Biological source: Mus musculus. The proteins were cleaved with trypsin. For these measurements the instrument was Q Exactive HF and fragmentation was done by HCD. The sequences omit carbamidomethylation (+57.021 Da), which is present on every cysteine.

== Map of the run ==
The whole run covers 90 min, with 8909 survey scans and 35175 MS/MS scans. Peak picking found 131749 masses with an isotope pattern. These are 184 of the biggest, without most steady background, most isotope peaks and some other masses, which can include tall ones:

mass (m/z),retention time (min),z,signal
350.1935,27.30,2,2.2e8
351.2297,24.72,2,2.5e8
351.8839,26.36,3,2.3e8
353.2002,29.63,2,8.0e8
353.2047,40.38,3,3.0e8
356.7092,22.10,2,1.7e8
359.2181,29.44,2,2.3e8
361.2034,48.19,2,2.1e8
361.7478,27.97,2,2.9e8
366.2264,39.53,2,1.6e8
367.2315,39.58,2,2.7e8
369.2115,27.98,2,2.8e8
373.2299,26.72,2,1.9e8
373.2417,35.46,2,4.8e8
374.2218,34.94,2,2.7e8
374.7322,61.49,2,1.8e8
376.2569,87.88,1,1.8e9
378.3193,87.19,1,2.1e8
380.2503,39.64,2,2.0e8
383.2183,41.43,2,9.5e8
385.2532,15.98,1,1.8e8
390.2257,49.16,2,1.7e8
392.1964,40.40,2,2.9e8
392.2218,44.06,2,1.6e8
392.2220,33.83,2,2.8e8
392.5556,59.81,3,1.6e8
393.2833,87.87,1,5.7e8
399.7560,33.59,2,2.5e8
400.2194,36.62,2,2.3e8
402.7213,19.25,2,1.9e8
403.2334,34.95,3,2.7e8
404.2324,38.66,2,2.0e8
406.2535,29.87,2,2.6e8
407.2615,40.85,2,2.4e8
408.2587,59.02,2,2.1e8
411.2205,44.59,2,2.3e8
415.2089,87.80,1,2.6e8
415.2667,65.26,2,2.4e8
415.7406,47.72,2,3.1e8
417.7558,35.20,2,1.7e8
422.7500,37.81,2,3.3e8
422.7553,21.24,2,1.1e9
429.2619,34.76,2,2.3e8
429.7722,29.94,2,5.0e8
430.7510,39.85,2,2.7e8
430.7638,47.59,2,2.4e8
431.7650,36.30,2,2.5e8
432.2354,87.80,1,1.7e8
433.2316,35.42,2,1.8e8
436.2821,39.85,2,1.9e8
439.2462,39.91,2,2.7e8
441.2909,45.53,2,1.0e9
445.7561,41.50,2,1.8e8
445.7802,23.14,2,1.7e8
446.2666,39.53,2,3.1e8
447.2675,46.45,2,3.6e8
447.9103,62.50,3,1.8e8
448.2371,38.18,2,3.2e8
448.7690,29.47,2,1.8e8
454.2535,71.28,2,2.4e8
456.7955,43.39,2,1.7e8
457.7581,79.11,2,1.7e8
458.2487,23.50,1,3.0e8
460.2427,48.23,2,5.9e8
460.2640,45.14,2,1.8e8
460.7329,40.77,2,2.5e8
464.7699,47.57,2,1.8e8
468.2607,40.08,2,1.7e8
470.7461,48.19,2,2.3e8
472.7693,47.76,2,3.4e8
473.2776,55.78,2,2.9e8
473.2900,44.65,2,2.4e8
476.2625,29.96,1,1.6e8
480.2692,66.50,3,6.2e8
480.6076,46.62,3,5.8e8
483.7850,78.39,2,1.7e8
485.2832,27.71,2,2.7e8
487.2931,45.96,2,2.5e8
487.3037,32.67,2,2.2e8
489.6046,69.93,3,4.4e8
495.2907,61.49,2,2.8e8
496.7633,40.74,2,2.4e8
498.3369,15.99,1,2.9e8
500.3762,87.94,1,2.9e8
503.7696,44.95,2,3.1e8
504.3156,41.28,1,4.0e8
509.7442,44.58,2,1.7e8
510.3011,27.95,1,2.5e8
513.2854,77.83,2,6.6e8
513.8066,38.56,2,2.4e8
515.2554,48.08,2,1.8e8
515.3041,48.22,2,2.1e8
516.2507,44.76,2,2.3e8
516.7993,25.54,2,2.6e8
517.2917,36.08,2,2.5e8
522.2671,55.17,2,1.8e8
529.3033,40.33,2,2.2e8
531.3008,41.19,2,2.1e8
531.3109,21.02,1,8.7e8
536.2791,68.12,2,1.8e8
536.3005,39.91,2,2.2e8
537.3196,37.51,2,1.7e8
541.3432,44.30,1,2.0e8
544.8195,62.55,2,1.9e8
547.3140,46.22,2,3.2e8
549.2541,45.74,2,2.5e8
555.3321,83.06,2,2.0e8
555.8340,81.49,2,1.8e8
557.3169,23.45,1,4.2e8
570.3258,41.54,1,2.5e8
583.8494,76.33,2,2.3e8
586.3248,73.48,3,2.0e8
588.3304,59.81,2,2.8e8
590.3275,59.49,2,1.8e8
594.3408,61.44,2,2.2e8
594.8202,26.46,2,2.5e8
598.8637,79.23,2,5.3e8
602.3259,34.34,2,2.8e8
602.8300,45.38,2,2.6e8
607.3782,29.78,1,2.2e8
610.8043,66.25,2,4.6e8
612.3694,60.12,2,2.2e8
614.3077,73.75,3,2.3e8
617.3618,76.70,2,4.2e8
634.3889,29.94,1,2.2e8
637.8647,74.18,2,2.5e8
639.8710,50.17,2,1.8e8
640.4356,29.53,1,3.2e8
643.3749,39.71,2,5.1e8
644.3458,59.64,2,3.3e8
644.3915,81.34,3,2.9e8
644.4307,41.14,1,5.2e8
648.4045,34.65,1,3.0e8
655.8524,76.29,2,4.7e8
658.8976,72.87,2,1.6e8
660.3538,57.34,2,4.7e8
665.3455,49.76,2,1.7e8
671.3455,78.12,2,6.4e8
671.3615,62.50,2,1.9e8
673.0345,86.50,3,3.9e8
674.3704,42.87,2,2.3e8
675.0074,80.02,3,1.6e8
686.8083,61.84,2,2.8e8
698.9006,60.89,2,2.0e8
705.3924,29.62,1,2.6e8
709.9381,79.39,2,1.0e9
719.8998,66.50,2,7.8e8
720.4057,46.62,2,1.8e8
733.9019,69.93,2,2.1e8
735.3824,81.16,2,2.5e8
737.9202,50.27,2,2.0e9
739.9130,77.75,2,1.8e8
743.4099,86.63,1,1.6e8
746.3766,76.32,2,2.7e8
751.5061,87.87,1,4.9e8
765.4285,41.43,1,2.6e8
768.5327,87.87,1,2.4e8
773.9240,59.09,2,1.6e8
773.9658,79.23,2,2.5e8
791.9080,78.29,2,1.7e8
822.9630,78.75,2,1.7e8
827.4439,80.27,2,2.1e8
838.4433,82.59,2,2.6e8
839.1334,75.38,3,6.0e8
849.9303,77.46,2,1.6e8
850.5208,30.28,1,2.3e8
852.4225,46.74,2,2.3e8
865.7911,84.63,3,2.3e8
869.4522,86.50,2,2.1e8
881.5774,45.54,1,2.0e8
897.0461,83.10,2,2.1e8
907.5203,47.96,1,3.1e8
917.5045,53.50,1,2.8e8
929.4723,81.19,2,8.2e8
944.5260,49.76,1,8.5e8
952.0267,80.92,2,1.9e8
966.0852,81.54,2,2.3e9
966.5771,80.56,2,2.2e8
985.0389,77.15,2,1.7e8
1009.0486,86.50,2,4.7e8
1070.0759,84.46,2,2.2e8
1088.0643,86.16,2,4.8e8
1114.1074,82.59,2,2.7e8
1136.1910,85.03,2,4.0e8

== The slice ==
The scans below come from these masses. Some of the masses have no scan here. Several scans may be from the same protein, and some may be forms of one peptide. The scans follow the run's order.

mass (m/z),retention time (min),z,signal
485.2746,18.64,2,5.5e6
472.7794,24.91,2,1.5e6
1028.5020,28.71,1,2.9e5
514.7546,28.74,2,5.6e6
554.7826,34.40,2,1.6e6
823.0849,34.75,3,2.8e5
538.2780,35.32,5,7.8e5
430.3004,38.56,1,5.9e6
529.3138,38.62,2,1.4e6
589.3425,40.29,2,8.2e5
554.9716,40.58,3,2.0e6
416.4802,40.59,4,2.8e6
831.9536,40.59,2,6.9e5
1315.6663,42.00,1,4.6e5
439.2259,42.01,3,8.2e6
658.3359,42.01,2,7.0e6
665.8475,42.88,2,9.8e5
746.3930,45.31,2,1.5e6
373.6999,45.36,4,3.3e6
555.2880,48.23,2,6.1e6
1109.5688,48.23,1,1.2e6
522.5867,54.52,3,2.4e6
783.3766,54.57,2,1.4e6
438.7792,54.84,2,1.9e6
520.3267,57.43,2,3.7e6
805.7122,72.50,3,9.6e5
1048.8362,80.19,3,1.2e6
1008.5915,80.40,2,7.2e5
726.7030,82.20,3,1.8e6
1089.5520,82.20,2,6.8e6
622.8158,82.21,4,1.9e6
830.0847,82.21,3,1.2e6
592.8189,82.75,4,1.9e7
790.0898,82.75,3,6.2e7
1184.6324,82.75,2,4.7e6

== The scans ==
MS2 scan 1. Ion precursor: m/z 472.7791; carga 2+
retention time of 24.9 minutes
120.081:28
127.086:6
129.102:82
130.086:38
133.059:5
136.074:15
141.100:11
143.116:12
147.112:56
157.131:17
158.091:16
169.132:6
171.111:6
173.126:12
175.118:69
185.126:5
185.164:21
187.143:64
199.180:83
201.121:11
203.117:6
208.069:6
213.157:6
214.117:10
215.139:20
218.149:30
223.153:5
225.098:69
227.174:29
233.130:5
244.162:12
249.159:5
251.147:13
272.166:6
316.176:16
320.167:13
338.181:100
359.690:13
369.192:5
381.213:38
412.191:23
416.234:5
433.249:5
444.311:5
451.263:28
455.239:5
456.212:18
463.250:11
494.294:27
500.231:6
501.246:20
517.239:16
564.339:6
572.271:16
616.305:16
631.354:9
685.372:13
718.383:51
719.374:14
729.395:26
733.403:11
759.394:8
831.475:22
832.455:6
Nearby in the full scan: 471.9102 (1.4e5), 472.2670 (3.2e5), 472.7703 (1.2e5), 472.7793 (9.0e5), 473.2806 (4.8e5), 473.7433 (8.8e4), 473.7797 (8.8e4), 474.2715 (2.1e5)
Rank 1: ILSHIYAK (confident, 99%)
Protein: Phosphorylase b kinase regulatory subunit alpha, liver isoform (Phka2, Q8BWJ3)
Fragment annotation: 129.102: y1-H2O+, 130.086: y1-NH3+, 136.074: imm Y, 147.112: y1+, 199.180: a2+, 201.121: y2-NH3+, 218.149: y2+, 227.174: b2+, 316.176: y5++, 338.181: internal-LSH, 359.690: y6++, 381.213: y3+, 416.234: y7++, 433.249: b4-H2O+, 451.263: b4+, 494.294: y4+, 501.246: internal-SHIY, 564.339: b5+, 631.354: y5+, 718.383: y6+, 831.475: y7+

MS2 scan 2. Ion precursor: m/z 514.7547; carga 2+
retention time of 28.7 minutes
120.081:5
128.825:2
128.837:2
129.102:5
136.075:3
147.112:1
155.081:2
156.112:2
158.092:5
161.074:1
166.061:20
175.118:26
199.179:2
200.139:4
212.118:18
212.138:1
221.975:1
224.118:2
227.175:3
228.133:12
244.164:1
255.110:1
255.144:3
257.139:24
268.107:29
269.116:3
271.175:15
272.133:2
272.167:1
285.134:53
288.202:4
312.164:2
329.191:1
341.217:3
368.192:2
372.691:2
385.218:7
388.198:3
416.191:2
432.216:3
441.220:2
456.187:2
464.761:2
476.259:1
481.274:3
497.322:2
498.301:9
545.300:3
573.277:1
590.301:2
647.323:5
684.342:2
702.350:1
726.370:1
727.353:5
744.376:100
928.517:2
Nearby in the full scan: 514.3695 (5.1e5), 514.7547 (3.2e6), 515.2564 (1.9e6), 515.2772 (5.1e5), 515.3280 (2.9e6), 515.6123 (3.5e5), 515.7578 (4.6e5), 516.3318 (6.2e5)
Rank 1: FHPGNFGPR (confident, 99%)
Protein: Small ribosomal subunit protein mS25 (Mrps25, Q9D125)
Fragment annotation: 120.081: imm F, 155.081: internal-PG, 158.092: y1-NH3+, 175.118: y1+, 255.144: y2-NH3+, 257.139: a2+, 272.167: y2+, 285.134: b2+, 312.164: y3-NH3+, 329.191: y3+, 372.691: y7++, 416.191: internal-PGNF, 441.220: y8++, 476.259: y4+, 573.277: y5-NH3+, 590.301: y5+, 647.323: y6+, 727.353: y7-NH3+, 744.376: y7+

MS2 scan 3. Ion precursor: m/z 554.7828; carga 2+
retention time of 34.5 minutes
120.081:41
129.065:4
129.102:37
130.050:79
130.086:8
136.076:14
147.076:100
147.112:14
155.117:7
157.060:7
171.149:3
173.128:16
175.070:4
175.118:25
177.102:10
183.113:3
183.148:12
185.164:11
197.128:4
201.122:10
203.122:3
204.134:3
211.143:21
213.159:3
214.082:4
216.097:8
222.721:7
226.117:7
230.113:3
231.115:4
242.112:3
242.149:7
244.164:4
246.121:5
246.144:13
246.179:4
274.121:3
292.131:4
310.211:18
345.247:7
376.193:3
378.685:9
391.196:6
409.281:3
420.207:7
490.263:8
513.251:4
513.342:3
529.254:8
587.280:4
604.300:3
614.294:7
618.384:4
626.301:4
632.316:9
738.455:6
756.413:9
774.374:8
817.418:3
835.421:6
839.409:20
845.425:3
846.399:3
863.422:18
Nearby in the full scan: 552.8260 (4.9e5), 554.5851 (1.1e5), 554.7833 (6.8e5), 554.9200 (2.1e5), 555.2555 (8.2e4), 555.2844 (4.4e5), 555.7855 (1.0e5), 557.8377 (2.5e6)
Rank 1: KFDVNTSAVQ (confident, 99%)
Protein: Clathrin heavy chain 1 (Cltc, Q68FD5)
Fragment annotation: 120.081: imm F, 129.065: y1-H2O+, 130.050: y1-NH3+, 147.076: y1+, 216.097: internal-NT, 246.144: y2+, 391.196: b3+, 490.263: b4+, 587.280: b5-NH3+, 774.374: b7-H2O+, 846.399: b8-NH3+, 863.422: b8+

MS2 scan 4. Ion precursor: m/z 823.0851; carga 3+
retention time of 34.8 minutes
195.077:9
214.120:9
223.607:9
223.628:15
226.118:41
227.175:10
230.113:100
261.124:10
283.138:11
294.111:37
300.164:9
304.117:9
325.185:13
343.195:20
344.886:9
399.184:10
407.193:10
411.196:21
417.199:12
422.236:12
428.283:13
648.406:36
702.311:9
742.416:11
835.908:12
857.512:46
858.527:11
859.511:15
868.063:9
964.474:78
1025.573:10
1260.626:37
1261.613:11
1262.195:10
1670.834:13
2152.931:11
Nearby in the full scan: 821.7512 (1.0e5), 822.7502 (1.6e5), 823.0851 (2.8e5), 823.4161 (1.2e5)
Rank 1: unassigned

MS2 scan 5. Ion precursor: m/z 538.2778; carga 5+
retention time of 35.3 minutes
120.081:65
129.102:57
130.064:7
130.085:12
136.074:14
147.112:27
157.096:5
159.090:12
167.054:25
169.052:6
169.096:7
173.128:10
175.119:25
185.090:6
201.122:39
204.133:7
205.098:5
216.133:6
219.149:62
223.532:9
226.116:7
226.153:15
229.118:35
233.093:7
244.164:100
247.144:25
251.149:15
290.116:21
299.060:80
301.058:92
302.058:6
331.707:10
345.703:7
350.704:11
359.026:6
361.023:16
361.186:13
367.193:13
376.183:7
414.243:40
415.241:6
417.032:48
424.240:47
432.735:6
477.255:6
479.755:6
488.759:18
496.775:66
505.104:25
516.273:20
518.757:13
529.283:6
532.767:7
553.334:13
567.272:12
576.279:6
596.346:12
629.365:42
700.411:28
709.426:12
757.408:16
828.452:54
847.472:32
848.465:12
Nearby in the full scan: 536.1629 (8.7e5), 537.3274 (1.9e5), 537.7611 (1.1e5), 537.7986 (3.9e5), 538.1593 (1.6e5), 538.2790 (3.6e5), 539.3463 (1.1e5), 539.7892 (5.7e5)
Rank 1: SVRPIHSSMSSPAISIHEVGHTGATK isolated at M+1 (tentative, 50%)
Protein: Phosphorylase b kinase regulatory subunit alpha, liver isoform (Phka2, Q8BWJ3), if the peptide is right
Fragment annotation: 129.102: y1-H2O+, 130.085: y1-NH3+, 147.112: y1+, 169.096: b2-H2O+, 345.703: b6++, 432.735: b8++, 518.757: y10++, 532.767: b10-H2O++, 576.279: b11-H2O++

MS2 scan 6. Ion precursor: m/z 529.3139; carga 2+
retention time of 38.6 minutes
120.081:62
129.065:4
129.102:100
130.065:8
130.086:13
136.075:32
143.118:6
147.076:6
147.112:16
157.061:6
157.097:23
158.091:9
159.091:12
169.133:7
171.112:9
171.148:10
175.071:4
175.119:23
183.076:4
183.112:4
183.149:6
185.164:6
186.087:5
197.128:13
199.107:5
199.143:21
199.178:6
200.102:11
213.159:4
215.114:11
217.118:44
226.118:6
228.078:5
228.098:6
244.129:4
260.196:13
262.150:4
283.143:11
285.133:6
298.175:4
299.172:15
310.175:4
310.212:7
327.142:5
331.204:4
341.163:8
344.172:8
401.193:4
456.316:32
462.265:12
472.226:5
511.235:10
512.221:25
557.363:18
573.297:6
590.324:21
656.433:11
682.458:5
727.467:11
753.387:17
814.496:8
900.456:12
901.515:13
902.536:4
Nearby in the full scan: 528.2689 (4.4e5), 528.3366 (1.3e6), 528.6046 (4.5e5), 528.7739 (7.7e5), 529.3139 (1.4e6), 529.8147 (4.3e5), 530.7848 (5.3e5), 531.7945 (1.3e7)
Rank 1: GVSSAVTPVLK (confident, 99%)
Protein: Nucleolar pre-ribosomal-associated protein 1 (Urb1, Q571H0)
Fragment annotation: 129.102: a2+, 130.086: y1-NH3+, 147.112: y1+, 157.097: b2+, 226.118: b3-H2O+, 244.129: b3+, 260.196: y2+, 298.175: internal-VTP, 310.212: internal-PVL, 456.316: y4+, 557.363: y5+, 656.433: y6+, 727.467: y7+, 814.496: y8+

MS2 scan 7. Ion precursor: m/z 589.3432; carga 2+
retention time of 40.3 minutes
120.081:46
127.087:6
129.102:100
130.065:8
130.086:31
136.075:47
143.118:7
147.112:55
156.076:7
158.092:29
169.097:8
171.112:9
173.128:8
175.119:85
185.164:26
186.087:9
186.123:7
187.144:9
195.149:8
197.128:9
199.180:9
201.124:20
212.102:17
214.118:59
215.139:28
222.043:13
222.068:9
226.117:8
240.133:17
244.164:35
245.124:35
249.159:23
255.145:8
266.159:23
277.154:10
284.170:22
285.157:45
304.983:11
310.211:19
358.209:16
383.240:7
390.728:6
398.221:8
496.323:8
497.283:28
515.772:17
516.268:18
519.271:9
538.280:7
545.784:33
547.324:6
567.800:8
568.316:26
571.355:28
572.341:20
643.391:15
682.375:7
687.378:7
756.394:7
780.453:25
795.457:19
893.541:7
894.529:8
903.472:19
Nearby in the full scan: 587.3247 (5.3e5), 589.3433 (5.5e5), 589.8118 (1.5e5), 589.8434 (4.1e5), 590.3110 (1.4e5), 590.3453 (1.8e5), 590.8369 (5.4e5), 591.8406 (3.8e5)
Rank 1: VNAIHFLVHK (confident, 99%)
Protein: Rho GTPase-activating protein 10 (Arhgap10, Q6Y5D8)
Fragment annotation: 120.081: imm F, 129.102: y1-H2O+, 130.086: y1-NH3+, 147.112: y1+, 186.123: a2+, 214.118: b2+, 266.159: y2-H2O+, 284.170: y2+, 285.157: b3+, 383.240: y3+, 390.728: y6++, 398.221: b7++, 496.323: y4+, 497.283: internal-HFLV, 643.391: y5+, 682.375: b6+, 780.453: y6+, 795.457: b7+, 893.541: y7+, 894.529: b8+

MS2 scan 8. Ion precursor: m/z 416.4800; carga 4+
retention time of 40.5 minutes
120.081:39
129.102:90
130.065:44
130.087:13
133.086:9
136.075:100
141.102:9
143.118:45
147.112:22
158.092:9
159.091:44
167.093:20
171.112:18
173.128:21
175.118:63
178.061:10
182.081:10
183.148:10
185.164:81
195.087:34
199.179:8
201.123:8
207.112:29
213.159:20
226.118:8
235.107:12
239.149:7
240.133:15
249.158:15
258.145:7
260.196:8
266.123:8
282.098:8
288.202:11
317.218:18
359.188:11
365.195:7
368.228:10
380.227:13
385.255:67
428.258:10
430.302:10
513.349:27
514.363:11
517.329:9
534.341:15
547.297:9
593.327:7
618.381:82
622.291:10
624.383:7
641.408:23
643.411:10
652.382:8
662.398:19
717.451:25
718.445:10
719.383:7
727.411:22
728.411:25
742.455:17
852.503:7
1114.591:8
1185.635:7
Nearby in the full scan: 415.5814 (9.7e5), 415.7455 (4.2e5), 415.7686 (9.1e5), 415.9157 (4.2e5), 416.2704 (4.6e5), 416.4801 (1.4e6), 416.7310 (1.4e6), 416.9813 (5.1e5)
Rank 1: IGIGHAGEWTQKPLR (confident, 99%)
Protein: DNA-3-methyladenine glycosylase (Mpg, Q04841)
Fragment annotation: 143.118: a2+, 158.092: y1-NH3+, 159.091: imm W, 171.112: b2+, 175.118: y1+, 266.123: internal-GHA, 288.202: y2+, 359.188: b8-H2O++, 365.195: internal-GIGH, 368.228: y3-NH3+, 385.255: y3+, 513.349: y4+, 624.383: y5-NH3+, 641.408: y5+, 742.455: y6+, 1114.591: y9+, 1185.635: y10+

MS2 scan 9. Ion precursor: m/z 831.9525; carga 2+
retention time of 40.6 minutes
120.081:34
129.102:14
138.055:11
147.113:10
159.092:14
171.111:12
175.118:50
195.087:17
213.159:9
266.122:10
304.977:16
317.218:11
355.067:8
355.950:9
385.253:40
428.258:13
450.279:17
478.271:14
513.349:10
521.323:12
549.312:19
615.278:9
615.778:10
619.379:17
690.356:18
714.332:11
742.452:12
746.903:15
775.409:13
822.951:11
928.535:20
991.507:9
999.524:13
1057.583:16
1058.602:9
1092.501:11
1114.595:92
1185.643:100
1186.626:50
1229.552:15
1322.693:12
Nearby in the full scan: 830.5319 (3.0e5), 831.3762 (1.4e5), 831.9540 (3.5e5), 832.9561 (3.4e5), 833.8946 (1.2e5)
The same neutral mass as scan 8, at another charge and at about the same time. The peaks in common include that scan's b2+, y1+, y3+, y4+, y6+, y9+ and y10+.
Rank 1: IGIGHAGEWTQKPLR (confident, 99%)
Protein: DNA-3-methyladenine glycosylase (Mpg, Q04841)
Fragment annotation: 159.092: imm W, 171.111: b2+, 175.118: y1+, 195.087: internal-GH, 266.122: internal-GHA, 385.253: y3+, 450.279: a5+, 478.271: b5+, 513.349: y4+, 549.312: b6+, 690.356: y12++, 742.452: y6+, 746.903: y13++, 775.409: y14++, 822.951: parent-H2O++, 928.535: y7+, 1057.583: y8+, 1114.595: y9+, 1185.643: y10+, 1322.693: y11+

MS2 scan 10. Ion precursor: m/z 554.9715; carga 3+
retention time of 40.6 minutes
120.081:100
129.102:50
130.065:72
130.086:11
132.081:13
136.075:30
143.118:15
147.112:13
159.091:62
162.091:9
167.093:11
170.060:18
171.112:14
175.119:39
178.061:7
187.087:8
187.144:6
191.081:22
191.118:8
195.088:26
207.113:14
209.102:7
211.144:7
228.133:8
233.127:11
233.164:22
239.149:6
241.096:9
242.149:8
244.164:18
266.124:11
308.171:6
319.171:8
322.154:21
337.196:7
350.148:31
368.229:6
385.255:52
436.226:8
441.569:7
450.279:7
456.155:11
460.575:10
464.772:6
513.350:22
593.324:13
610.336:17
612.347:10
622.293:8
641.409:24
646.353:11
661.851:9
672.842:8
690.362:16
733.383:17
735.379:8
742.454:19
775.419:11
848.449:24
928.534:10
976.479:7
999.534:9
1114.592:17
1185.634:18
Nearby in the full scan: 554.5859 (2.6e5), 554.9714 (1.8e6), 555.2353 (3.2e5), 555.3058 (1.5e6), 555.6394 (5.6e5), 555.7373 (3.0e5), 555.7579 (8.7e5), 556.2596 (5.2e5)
Same neutral mass as scan 8, in a different charge state and at about the same time. Recurring here: that scan's b2+, y1+, y3+, y4+, y5+, y6+, y9+ and y10+.
Rank 1: IGIGHAGEWTQKPLR (confident, 99%)
Protein: DNA-3-methyladenine glycosylase (Mpg, Q04841)
Fragment annotation: 143.118: a2+, 159.091: imm W, 171.112: b2+, 175.119: y1+, 228.133: internal-GIG, 266.124: internal-GHA, 308.171: internal-IGH, 368.229: y3-NH3+, 385.255: y3+, 460.575: y12+++, 464.772: y7++, 513.350: y4+, 593.324: y10++, 641.409: y5+, 661.851: y11++, 690.362: y12++, 735.379: b8+, 742.454: y6+, 775.419: y14++, 928.534: y7+, 1114.592: y9+, 1185.634: y10+

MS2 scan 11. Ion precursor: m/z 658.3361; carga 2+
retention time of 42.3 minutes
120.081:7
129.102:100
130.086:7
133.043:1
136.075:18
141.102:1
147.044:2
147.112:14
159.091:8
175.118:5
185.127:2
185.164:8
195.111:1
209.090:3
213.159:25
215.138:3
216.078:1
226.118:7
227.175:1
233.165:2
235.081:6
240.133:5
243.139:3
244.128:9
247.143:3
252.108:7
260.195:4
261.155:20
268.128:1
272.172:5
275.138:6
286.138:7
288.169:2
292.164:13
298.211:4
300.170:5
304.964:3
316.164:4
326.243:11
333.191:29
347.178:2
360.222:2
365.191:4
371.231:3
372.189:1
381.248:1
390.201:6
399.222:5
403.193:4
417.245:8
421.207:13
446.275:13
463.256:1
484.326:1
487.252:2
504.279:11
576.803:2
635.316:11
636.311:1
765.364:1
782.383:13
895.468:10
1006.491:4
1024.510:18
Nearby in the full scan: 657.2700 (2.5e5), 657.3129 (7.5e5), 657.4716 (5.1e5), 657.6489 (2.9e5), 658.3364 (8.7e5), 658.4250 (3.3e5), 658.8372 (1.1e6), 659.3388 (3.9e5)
Rank 1: YKELFMSGVNK (confident, 99%)
Protein: ADP/ATP translocase 4 (Slc25a31, Q3V132)
Fragment annotation: 120.081: imm F, 129.102: y1-H2O+, 130.086: y1-NH3+, 136.075: imm Y, 147.112: y1+, 244.128: y2-NH3+, 261.155: y2+, 275.138: b2-NH3+, 292.164: b2+, 360.222: y3+, 371.231: internal-KEL, 372.189: internal-ELF-H2O, 390.201: internal-ELF, 403.193: b3-H2O+, 417.245: y4+, 421.207: b3+, 487.252: y5-NH3+, 504.279: y5+, 576.803: y10++, 635.316: y6+, 765.364: y7-NH3+, 782.383: y7+, 895.468: y8+, 1006.491: y9-H2O+, 1024.510: y9+

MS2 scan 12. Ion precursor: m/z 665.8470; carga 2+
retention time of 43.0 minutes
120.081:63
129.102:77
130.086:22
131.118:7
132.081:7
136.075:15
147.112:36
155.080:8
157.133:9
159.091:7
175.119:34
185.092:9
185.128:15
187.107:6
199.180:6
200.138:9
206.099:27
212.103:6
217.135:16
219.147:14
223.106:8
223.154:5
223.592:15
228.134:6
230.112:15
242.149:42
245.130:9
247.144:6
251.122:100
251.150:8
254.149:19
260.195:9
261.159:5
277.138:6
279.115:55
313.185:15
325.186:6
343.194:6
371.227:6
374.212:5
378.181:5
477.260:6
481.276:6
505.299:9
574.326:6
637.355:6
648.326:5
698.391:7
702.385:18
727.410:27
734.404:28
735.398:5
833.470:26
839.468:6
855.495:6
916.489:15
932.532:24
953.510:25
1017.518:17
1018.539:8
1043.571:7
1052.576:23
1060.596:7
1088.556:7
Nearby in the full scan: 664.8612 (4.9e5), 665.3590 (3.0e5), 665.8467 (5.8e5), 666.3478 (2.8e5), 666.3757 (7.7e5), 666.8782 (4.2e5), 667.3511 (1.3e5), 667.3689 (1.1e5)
Rank 1: MFVNSNHLQLK (confident, 99%)
Protein: Nucleolar pre-ribosomal-associated protein 1 (Urb1, Q571H0)
Fragment annotation: 120.081: imm F, 129.102: y1-H2O+, 130.086: y1-NH3+, 147.112: y1+, 251.122: a2+, 260.195: y2+, 279.115: b2+, 371.227: y3-NH3+, 378.181: b3+, 477.260: y8++, 839.468: y7+, 953.510: y8+, 1052.576: y9+
Probably co-isolated: GTIQVVTQGTSLK (2+, m/z 666.38): 734.404: y7+, 833.470: y8+, 932.532: y9+, 1060.596: y10+

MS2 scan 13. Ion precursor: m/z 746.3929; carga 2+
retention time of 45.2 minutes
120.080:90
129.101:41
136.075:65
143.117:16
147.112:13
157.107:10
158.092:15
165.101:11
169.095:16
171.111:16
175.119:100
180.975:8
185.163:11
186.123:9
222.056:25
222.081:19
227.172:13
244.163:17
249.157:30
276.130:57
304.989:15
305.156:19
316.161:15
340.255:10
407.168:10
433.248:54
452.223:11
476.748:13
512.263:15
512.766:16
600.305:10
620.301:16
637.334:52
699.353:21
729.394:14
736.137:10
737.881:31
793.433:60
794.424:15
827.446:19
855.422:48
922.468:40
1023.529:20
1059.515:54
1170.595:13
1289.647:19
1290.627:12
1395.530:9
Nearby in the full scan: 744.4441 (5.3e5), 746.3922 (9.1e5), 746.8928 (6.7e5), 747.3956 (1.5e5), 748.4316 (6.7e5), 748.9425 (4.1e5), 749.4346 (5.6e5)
Rank 1: IYRHEGVPAFFR (confident, 99%)
Protein: ADP/ATP translocase 4 (Slc25a31, Q3V132)
Fragment annotation: 120.080: imm F, 136.075: imm Y, 157.107: y1-H2O+, 158.092: y1-NH3+, 169.095: internal-PA, 175.119: y1+, 249.157: a2+, 305.156: y2-NH3+, 316.161: internal-PAF, 433.248: b3+, 452.223: y3-NH3+, 476.748: b8++, 512.263: b9++, 512.766: b9++ 13C, 620.301: y5-NH3+, 637.334: y5+, 699.353: b5+, 737.881: parent-NH3++, 793.433: y7+, 827.446: a7+, 855.422: b7+, 922.468: y8+, 1023.529: b9+, 1059.515: y9+, 1170.595: b10+

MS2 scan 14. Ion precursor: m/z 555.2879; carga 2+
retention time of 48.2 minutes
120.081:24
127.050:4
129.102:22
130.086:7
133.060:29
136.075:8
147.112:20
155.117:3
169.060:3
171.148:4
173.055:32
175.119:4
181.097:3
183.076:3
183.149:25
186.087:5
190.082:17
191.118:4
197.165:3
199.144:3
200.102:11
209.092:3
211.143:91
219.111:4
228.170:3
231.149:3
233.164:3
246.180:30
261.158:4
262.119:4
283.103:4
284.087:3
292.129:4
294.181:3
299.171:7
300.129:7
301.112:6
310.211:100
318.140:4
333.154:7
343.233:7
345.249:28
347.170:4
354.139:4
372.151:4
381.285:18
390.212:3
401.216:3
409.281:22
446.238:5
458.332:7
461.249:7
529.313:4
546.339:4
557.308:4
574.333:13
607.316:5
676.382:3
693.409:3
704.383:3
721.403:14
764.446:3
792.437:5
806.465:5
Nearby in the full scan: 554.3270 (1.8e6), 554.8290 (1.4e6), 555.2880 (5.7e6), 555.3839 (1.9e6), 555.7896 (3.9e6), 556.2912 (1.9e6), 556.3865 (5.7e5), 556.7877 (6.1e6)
Rank 1: KFNALFAQGN (confident, 99%)
Protein: Clathrin heavy chain 1 (Cltc, Q68FD5)
Fragment annotation: 120.081: imm F, 133.060: y1+, 173.055: y2-NH3+, 190.082: y2+, 299.171: internal-NAL, 300.129: y3-H2O+, 301.112: y3-NH3+, 318.140: y3+, 333.154: internal-FNA, 347.170: internal-FAQ, 372.151: y4-NH3+, 390.212: b3+, 446.238: internal-FNAL, 461.249: b4+, 546.339: a5+, 557.308: b5-NH3+, 574.333: b5+, 693.409: a6+, 721.403: b6+, 764.446: a7+, 792.437: b7+

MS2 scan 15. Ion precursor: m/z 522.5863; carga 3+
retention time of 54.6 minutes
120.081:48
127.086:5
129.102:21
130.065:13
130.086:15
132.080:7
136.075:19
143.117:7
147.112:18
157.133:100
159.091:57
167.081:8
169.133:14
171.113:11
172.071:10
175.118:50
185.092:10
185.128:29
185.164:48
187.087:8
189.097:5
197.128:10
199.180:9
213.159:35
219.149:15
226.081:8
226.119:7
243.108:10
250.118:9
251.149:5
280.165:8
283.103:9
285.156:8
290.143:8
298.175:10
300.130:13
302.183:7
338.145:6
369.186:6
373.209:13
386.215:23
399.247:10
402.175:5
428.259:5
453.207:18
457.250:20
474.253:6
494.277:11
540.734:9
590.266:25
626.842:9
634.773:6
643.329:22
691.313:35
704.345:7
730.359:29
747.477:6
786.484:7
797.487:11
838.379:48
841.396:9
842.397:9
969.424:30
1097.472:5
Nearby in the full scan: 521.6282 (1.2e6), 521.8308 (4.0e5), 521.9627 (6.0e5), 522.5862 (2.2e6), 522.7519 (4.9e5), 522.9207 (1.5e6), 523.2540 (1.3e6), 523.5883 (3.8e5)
Rank 1: AILGNQMFTHYDR (confident, 99%)
Protein: Clathrin heavy chain 1 (Cltc, Q68FD5)
Fragment annotation: 120.081: imm F, 136.075: imm Y, 143.117: internal-LG-CO, 157.133: a2+, 171.113: internal-LG, 172.071: internal-GN, 175.118: y1+, 185.128: b2+, 243.108: internal-NQ, 285.156: internal-LGN, 290.143: y2+, 300.130: internal-GNQ, 402.175: internal-THY, 453.207: y3+, 540.734: y8-NH3++, 590.266: y4+, 634.773: y10++, 691.313: y5+, 838.379: y6+, 969.424: y7+, 1097.472: y8+

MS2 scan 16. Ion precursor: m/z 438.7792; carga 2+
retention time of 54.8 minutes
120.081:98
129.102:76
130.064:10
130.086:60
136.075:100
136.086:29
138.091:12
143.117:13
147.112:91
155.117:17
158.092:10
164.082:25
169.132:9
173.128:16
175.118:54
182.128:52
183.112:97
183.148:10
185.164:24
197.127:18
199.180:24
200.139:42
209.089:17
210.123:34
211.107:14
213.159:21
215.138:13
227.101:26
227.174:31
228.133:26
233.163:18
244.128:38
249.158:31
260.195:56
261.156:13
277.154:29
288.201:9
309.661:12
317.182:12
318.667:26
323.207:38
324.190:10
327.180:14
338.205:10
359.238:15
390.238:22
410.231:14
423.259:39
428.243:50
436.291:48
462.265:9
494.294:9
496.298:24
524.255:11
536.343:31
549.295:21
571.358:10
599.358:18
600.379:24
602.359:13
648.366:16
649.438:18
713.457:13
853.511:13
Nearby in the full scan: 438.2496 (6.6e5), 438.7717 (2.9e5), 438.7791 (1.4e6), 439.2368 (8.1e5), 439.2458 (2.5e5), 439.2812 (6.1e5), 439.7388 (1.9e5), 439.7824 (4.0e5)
Rank 1: QVLLYLK (confident, 98%)
Protein: Nucleolar pre-ribosomal-associated protein 1 (Urb1, Q571H0)
Fragment annotation: 129.102: y1-H2O+, 130.086: y1-NH3+, 136.075: imm Y, 147.112: y1+, 200.139: a2+, 210.123: b2-H2O+, 211.107: b2-NH3+, 228.133: b2+, 260.195: y2+, 323.207: b3-H2O+, 324.190: b3-NH3+, 390.238: internal-LLY, 423.259: y3+, 436.291: b4-H2O+, 536.343: y4+, 599.358: b5-H2O+

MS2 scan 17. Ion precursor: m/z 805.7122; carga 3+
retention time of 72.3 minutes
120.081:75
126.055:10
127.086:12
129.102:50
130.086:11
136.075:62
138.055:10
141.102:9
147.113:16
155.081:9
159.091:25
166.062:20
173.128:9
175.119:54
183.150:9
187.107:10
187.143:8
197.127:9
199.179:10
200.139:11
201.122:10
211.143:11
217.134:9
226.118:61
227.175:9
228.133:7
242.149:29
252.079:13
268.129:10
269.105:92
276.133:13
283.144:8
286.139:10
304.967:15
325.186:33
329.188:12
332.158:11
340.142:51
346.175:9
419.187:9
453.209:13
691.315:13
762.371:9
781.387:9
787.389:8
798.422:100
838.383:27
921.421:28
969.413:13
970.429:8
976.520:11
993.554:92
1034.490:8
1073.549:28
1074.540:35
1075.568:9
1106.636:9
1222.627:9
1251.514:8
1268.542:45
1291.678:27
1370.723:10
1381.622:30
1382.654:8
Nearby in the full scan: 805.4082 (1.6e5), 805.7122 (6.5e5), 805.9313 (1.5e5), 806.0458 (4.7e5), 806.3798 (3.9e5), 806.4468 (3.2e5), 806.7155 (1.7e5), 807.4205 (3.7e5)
Against scan 15, the neutral mass is about 849.38 Da heavier. Recurring here: scan 15's y1+, y3+, y5+, y6+ and y7+. Moved by the same mass: scan 15's b2+ to 1034.490 (b10+ here).
Rank 1: MHAPQVADAILGNQMFTHYDR (confident, 99%)
Protein: Clathrin heavy chain 1 (Cltc, Q68FD5)
Fragment annotation: 120.081: imm F, 136.075: imm Y, 175.119: y1+, 269.105: b2+, 286.139: internal-VAD, 325.186: internal-PQV, 340.142: b3+, 419.187: b4-H2O+, 453.209: y3+, 691.315: y5+, 838.383: y6+, 921.421: b9+, 969.413: y7+, 1034.490: b10+, 1251.514: y10-NH3+, 1268.542: y10+, 1381.622: y11+

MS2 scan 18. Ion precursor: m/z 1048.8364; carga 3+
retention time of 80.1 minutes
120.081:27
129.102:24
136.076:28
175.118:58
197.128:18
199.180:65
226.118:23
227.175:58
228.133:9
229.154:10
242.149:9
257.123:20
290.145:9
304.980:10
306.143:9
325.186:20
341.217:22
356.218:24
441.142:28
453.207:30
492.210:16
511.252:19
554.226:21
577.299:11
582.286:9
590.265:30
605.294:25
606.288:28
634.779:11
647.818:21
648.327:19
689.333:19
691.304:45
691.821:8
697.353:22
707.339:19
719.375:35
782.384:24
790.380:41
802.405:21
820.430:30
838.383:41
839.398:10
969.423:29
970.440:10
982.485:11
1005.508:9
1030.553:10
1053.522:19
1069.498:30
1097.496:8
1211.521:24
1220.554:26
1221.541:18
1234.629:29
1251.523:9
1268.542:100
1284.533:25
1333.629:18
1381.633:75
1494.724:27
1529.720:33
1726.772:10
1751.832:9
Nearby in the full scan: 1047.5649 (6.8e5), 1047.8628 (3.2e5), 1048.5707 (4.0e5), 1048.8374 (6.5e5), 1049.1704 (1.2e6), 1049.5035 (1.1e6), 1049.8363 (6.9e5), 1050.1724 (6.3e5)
Against scan 17, this peptide measures about 729.37 Da heavier. Recurring here: scan 17's y1+, y3+, y5+, y6+, y7+, y10+ and y11+. Moved by the same mass: scan 17's b3+ to 1069.498 (b9+ here).
Rank 1: LLEMNLM(+15.99)HAPQVADAILGNQMFTHYDR (tentative, 60%) or LLEM(+15.99)NLMHAPQVADAILGNQMFTHYDR (doubtful, 35%)
Protein: Clathrin heavy chain 1 (Cltc, Q68FD5)
Fragment annotation (top candidate): 120.081: imm F, 136.076: imm Y, 175.118: y1+, 199.180: a2+, 226.118: internal-PQ, 227.175: b2+, 228.133: internal-NL, 290.145: y2+, 325.186: internal-PQV, 356.218: b3+, 453.207: y3+, 511.252: internal-PQVAD, 582.286: internal-PQVADA, 590.265: y4+, 634.779: y10++, 647.818: b11++, 691.304: y5+, 697.353: b12++, 790.380: b14++, 838.383: y6+, 969.423: y7+, 1069.498: b9+, 1097.496: y8+, 1211.521: y9+, 1251.523: y10-NH3+, 1268.542: y10+, 1381.633: y11+, 1494.724: y12+, 1751.832: y15+

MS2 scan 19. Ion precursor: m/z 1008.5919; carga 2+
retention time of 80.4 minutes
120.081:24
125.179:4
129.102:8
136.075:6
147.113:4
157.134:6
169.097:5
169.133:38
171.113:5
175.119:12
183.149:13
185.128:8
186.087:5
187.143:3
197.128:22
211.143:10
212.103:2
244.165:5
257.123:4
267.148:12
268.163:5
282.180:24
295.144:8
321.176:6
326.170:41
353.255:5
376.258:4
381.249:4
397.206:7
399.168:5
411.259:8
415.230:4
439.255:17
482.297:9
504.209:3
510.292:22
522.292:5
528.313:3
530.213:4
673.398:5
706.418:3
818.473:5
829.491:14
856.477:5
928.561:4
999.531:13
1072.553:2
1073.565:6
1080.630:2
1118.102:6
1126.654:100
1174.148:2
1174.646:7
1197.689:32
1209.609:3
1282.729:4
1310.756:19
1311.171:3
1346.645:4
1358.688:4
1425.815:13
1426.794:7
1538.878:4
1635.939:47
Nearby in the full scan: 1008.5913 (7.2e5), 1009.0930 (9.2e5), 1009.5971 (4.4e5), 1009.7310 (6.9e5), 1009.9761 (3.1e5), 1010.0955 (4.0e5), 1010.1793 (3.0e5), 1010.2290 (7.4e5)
Rank 1: LAPVPLDLAPTVGVSVALQR (confident, 99%)
Protein: Centrosomal protein of 120 kDa (Cep120, Q7TSG1)
Fragment annotation: 157.134: a2+, 169.097: internal-AP, 169.133: internal-PV-CO, 171.113: internal-VA, 175.119: y1+, 183.149: internal-PL-CO, 185.128: b2+, 197.128: internal-PV, 211.143: internal-PL, 268.163: internal-APV, 282.180: b3+, 326.170: internal-PLD, 353.255: a4+, 381.249: b4+, 397.206: internal-DLAP, 439.255: internal-PLDL, 510.292: internal-PLDLA, 522.292: internal-PVPLD, 673.398: y6+, 706.418: b7+, 818.473: y16++, 829.491: y8+, 928.561: y9+, 1126.654: y11+, 1197.689: y12+, 1425.815: y14+, 1538.878: y15+, 1635.939: y16+

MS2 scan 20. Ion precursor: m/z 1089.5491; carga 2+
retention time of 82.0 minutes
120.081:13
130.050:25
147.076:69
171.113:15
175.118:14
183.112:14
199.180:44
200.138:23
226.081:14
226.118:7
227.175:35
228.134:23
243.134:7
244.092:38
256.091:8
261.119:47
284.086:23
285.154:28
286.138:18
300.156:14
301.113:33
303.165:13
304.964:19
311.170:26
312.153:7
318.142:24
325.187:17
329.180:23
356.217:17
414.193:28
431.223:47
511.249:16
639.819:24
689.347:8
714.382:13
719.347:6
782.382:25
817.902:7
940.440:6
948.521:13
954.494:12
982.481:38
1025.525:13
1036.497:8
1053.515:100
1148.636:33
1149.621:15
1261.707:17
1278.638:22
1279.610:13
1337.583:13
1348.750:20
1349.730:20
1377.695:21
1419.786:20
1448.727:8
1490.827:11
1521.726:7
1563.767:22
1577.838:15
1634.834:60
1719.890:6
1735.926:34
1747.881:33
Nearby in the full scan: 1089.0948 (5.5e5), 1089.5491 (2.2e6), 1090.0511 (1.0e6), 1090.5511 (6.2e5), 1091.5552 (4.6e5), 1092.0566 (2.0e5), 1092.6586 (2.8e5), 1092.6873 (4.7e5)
Rank 1: LLEMNLMHAPQVADAILGNQ (confident, 99%)
Protein: Clathrin heavy chain 1 (Cltc, Q68FD5)
Fragment annotation: 130.050: y1-NH3+, 147.076: y1+, 171.113: internal-VA, 199.180: a2+, 200.138: internal-NL-CO, 226.118: internal-PQ, 227.175: b2+, 228.134: internal-NL, 243.134: internal-LE, 244.092: y2-NH3+, 261.119: y2+, 285.154: internal-LGN, 286.138: internal-VAD, 300.156: internal-DAI, 301.113: y3-NH3+, 318.142: y3+, 325.187: internal-PQV, 356.217: b3+, 414.193: y4-NH3+, 431.223: y4+, 511.249: internal-PQVAD, 639.819: b11++, 689.347: b12++, 714.382: b6+, 782.382: b14++, 817.902: b15++, 982.481: b8+, 1025.525: a9+, 1036.497: b9-NH3+, 1053.515: b9+, 1278.638: b11+, 1377.695: b12+, 1448.727: b13+, 1563.767: b14+, 1719.890: a16+, 1747.881: b16+

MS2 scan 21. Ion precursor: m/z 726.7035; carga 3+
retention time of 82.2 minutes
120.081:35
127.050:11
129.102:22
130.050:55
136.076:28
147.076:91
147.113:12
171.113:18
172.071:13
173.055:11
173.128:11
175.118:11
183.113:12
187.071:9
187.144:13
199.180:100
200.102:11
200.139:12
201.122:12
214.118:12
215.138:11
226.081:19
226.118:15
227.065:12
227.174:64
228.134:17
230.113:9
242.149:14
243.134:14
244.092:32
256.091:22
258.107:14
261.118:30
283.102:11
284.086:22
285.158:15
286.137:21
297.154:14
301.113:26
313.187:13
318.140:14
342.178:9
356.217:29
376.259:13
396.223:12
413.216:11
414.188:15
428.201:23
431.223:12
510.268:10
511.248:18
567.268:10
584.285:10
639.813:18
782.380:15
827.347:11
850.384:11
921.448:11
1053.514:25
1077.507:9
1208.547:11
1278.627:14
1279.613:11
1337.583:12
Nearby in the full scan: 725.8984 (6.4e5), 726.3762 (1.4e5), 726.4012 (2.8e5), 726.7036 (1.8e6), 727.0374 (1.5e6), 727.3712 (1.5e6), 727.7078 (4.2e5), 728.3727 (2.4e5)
Same neutral mass as scan 20, at another charge and at about the same time. The peaks in common include scan 20's b9+, b11+, b11++, b14++, y1+, y2+, y3+ and y4+.
Rank 1: LLEMNLMHAPQVADAILGNQ (fairly confident, 90%)
Protein: Clathrin heavy chain 1 (Cltc, Q68FD5)
Fragment annotation: 130.050: y1-NH3+, 147.076: y1+, 171.113: internal-VA, 172.071: internal-GN, 187.071: internal-AD, 199.180: a2+, 200.139: internal-NL-CO, 215.138: internal-LE-CO, 226.118: internal-PQ, 227.174: b2+, 228.134: internal-NL, 243.134: internal-LE, 244.092: y2-NH3+, 258.107: internal-ADA, 261.118: y2+, 286.137: internal-VAD, 297.154: internal-APQ, 301.113: y3-NH3+, 318.140: y3+, 356.217: b3+, 396.223: internal-APQV, 413.216: y4-H2O+, 431.223: y4+, 511.248: internal-PQVAD, 639.813: b11++, 782.380: b14++, 1053.514: b9+, 1278.627: b11+

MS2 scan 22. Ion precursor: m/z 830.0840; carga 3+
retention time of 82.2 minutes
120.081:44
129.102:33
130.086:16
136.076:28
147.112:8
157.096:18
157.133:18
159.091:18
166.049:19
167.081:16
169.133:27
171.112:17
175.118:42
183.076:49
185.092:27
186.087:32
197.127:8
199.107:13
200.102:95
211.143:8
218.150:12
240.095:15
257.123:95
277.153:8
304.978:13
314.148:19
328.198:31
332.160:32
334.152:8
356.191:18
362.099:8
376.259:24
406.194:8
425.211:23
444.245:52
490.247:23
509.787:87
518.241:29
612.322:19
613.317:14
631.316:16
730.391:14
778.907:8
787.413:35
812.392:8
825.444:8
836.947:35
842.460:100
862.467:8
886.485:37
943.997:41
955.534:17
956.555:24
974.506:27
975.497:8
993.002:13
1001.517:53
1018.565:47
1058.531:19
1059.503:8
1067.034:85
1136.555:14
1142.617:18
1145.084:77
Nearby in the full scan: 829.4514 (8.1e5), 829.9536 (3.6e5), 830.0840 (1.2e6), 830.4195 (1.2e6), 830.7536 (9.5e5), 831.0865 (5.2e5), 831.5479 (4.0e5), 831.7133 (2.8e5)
Rank 1: AQGVMDDVVNNVIDHIRPGPWR (confident, 99%)
Protein: StAR-related lipid transfer protein 4 (Stard4, Q99JV5)
Fragment annotation: 129.102: internal-GV-CO, 157.096: internal-GV, 159.091: imm W, 175.118: y1+, 183.076: b2-NH3+, 186.087: internal-QG, 200.102: b2+, 240.095: b3-NH3+, 257.123: b3+, 328.198: a4+, 356.191: b4+, 362.099: internal-MDD, 509.787: y8++, 612.322: y5+, 730.391: y12++, 778.907: y13-NH3++, 787.413: y13++, 836.947: y14++, 886.485: y15++, 943.997: y16++, 993.002: y17-NH3++, 1001.517: y17++, 1018.565: y8+, 1067.034: y18++, 1136.555: y20-NH3++, 1145.084: y20++

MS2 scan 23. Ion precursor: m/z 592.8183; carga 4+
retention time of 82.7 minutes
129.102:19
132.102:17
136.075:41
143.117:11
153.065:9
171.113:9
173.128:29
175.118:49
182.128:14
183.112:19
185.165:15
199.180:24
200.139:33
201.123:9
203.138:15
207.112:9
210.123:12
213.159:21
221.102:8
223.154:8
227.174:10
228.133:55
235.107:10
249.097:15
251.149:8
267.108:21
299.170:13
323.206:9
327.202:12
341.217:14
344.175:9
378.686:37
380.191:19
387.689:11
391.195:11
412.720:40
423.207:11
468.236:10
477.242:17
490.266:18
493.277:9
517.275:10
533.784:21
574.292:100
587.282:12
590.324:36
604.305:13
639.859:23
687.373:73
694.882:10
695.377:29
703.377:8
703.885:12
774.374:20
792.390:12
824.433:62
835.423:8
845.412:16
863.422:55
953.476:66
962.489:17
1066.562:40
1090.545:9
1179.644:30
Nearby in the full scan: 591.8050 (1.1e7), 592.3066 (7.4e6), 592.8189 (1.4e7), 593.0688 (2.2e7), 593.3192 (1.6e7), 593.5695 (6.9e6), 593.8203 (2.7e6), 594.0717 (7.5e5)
Compared with scan 3, the neutral mass is about 1259.69 Da heavier. Recurring here: that scan's b3+, b4+ and b8+.
Rank 1: KFDVNTSAVQVLIEHIGNLDR (confident, 99%)
Protein: Clathrin heavy chain 1 (Cltc, Q68FD5)
Fragment annotation: 143.117: internal-AV-CO, 171.113: internal-AV, 175.118: y1+, 185.165: internal-VL-CO, 199.180: internal-LI-CO, 200.139: internal-VQ-CO, 213.159: internal-VL, 223.154: internal-HI-CO, 227.174: internal-LI, 228.133: internal-VQ, 249.097: internal-EH-H2O, 251.149: internal-HI, 267.108: internal-EH, 299.170: internal-AVQ, 327.202: internal-VQV, 341.217: internal-QVL, 344.175: b6-H2O++, 380.191: internal-IEH, 387.689: b7-H2O++, 391.195: b3+, 412.720: y7++, 423.207: b8-H2O++, 468.236: y8-H2O++, 477.242: y8++, 490.266: b4+, 493.277: internal-LIEH, 517.275: y4+, 533.784: y9++, 574.292: y5+, 587.282: b5-NH3+, 590.324: y10++, 604.305: b5+, 639.859: y11++, 687.373: y6+, 694.882: y12-H2O++, 695.377: y12-NH3++, 703.885: y12++, 774.374: b7-H2O+, 792.390: b7+, 824.433: y7+, 835.423: a8+, 845.412: b8-H2O+, 863.422: b8+, 953.476: y8+, 962.489: b9+, 1066.562: y9+, 1090.545: b10+, 1179.644: y10+

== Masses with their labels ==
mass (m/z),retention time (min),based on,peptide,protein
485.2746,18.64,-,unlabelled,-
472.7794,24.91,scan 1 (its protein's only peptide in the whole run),ILSHIYAK,Phka2 (rests on one peptide)
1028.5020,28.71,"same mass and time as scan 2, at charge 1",FHPGNFGPR,Mrps25
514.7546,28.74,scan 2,FHPGNFGPR,Mrps25
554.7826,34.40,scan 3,KFDVNTSAVQ,Cltc
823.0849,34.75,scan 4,unlabelled,-
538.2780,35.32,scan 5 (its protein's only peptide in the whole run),SVRPIHSSMSSPAISIHEVGHTGATK isolated at M+1 (only a guess),"Phka2, if the peptide is right (rests on one peptide)"
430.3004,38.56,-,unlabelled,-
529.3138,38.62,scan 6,GVSSAVTPVLK,Urb1
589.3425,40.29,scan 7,VNAIHFLVHK,Arhgap10
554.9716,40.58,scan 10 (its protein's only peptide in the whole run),IGIGHAGEWTQKPLR,Mpg (rests on one peptide)
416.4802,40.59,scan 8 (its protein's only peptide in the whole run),IGIGHAGEWTQKPLR,Mpg (rests on one peptide)
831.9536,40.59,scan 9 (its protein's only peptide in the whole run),IGIGHAGEWTQKPLR,Mpg (rests on one peptide)
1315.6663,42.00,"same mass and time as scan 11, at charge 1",YKELFMSGVNK,Slc25a31
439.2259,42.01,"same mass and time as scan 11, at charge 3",YKELFMSGVNK,Slc25a31
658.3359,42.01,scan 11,YKELFMSGVNK,Slc25a31
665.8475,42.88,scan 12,MFVNSNHLQLK,Urb1
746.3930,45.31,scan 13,IYRHEGVPAFFR,Slc25a31
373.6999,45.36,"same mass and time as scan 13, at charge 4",IYRHEGVPAFFR,Slc25a31
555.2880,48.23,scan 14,KFNALFAQGN,Cltc
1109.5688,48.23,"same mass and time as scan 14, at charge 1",KFNALFAQGN,Cltc
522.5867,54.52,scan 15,AILGNQMFTHYDR,Cltc
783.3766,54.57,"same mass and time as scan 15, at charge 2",AILGNQMFTHYDR,Cltc
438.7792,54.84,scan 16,QVLLYLK,Urb1
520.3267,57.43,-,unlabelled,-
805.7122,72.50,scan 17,MHAPQVADAILGNQMFTHYDR,Cltc
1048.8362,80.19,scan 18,LLEMNLM(+15.99)HAPQVADAILGNQMFTHYDR (site uncertain),Cltc
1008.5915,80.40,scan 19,LAPVPLDLAPTVGVSVALQR,Cep120
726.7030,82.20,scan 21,LLEMNLMHAPQVADAILGNQ,Cltc
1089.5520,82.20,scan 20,LLEMNLMHAPQVADAILGNQ,Cltc
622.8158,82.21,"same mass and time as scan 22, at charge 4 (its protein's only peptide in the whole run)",AQGVMDDVVNNVIDHIRPGPWR,Stard4 (rests on one peptide)
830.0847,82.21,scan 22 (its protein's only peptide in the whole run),AQGVMDDVVNNVIDHIRPGPWR,Stard4 (rests on one peptide)
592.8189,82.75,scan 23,KFDVNTSAVQVLIEHIGNLDR,Cltc
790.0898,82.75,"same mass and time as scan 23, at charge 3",KFDVNTSAVQVLIEHIGNLDR,Cltc
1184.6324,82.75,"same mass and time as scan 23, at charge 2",KFDVNTSAVQVLIEHIGNLDR,Cltc

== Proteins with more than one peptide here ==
- Scans 3, 14, 15, 17, 18, 20, 21 and 23: 7 peptides of Clathrin heavy chain 1 (Cltc, Q68FD5). These scans cover residues 367-376, 584-610 and 1074-1094 of its 1675 residues.
- Scans 6, 12 and 16: 3 peptides of Nucleolar pre-ribosomal-associated protein 1 (Urb1, Q571H0). These scans cover residues 644-654, 929-935 and 1287-1297 of its 2274 residues.
- Scans 11 and 13: 2 peptides of ADP/ATP translocase 4 (Slc25a31, Q3V132). These scans cover residues 108-118 and 272-283 of its 320 residues.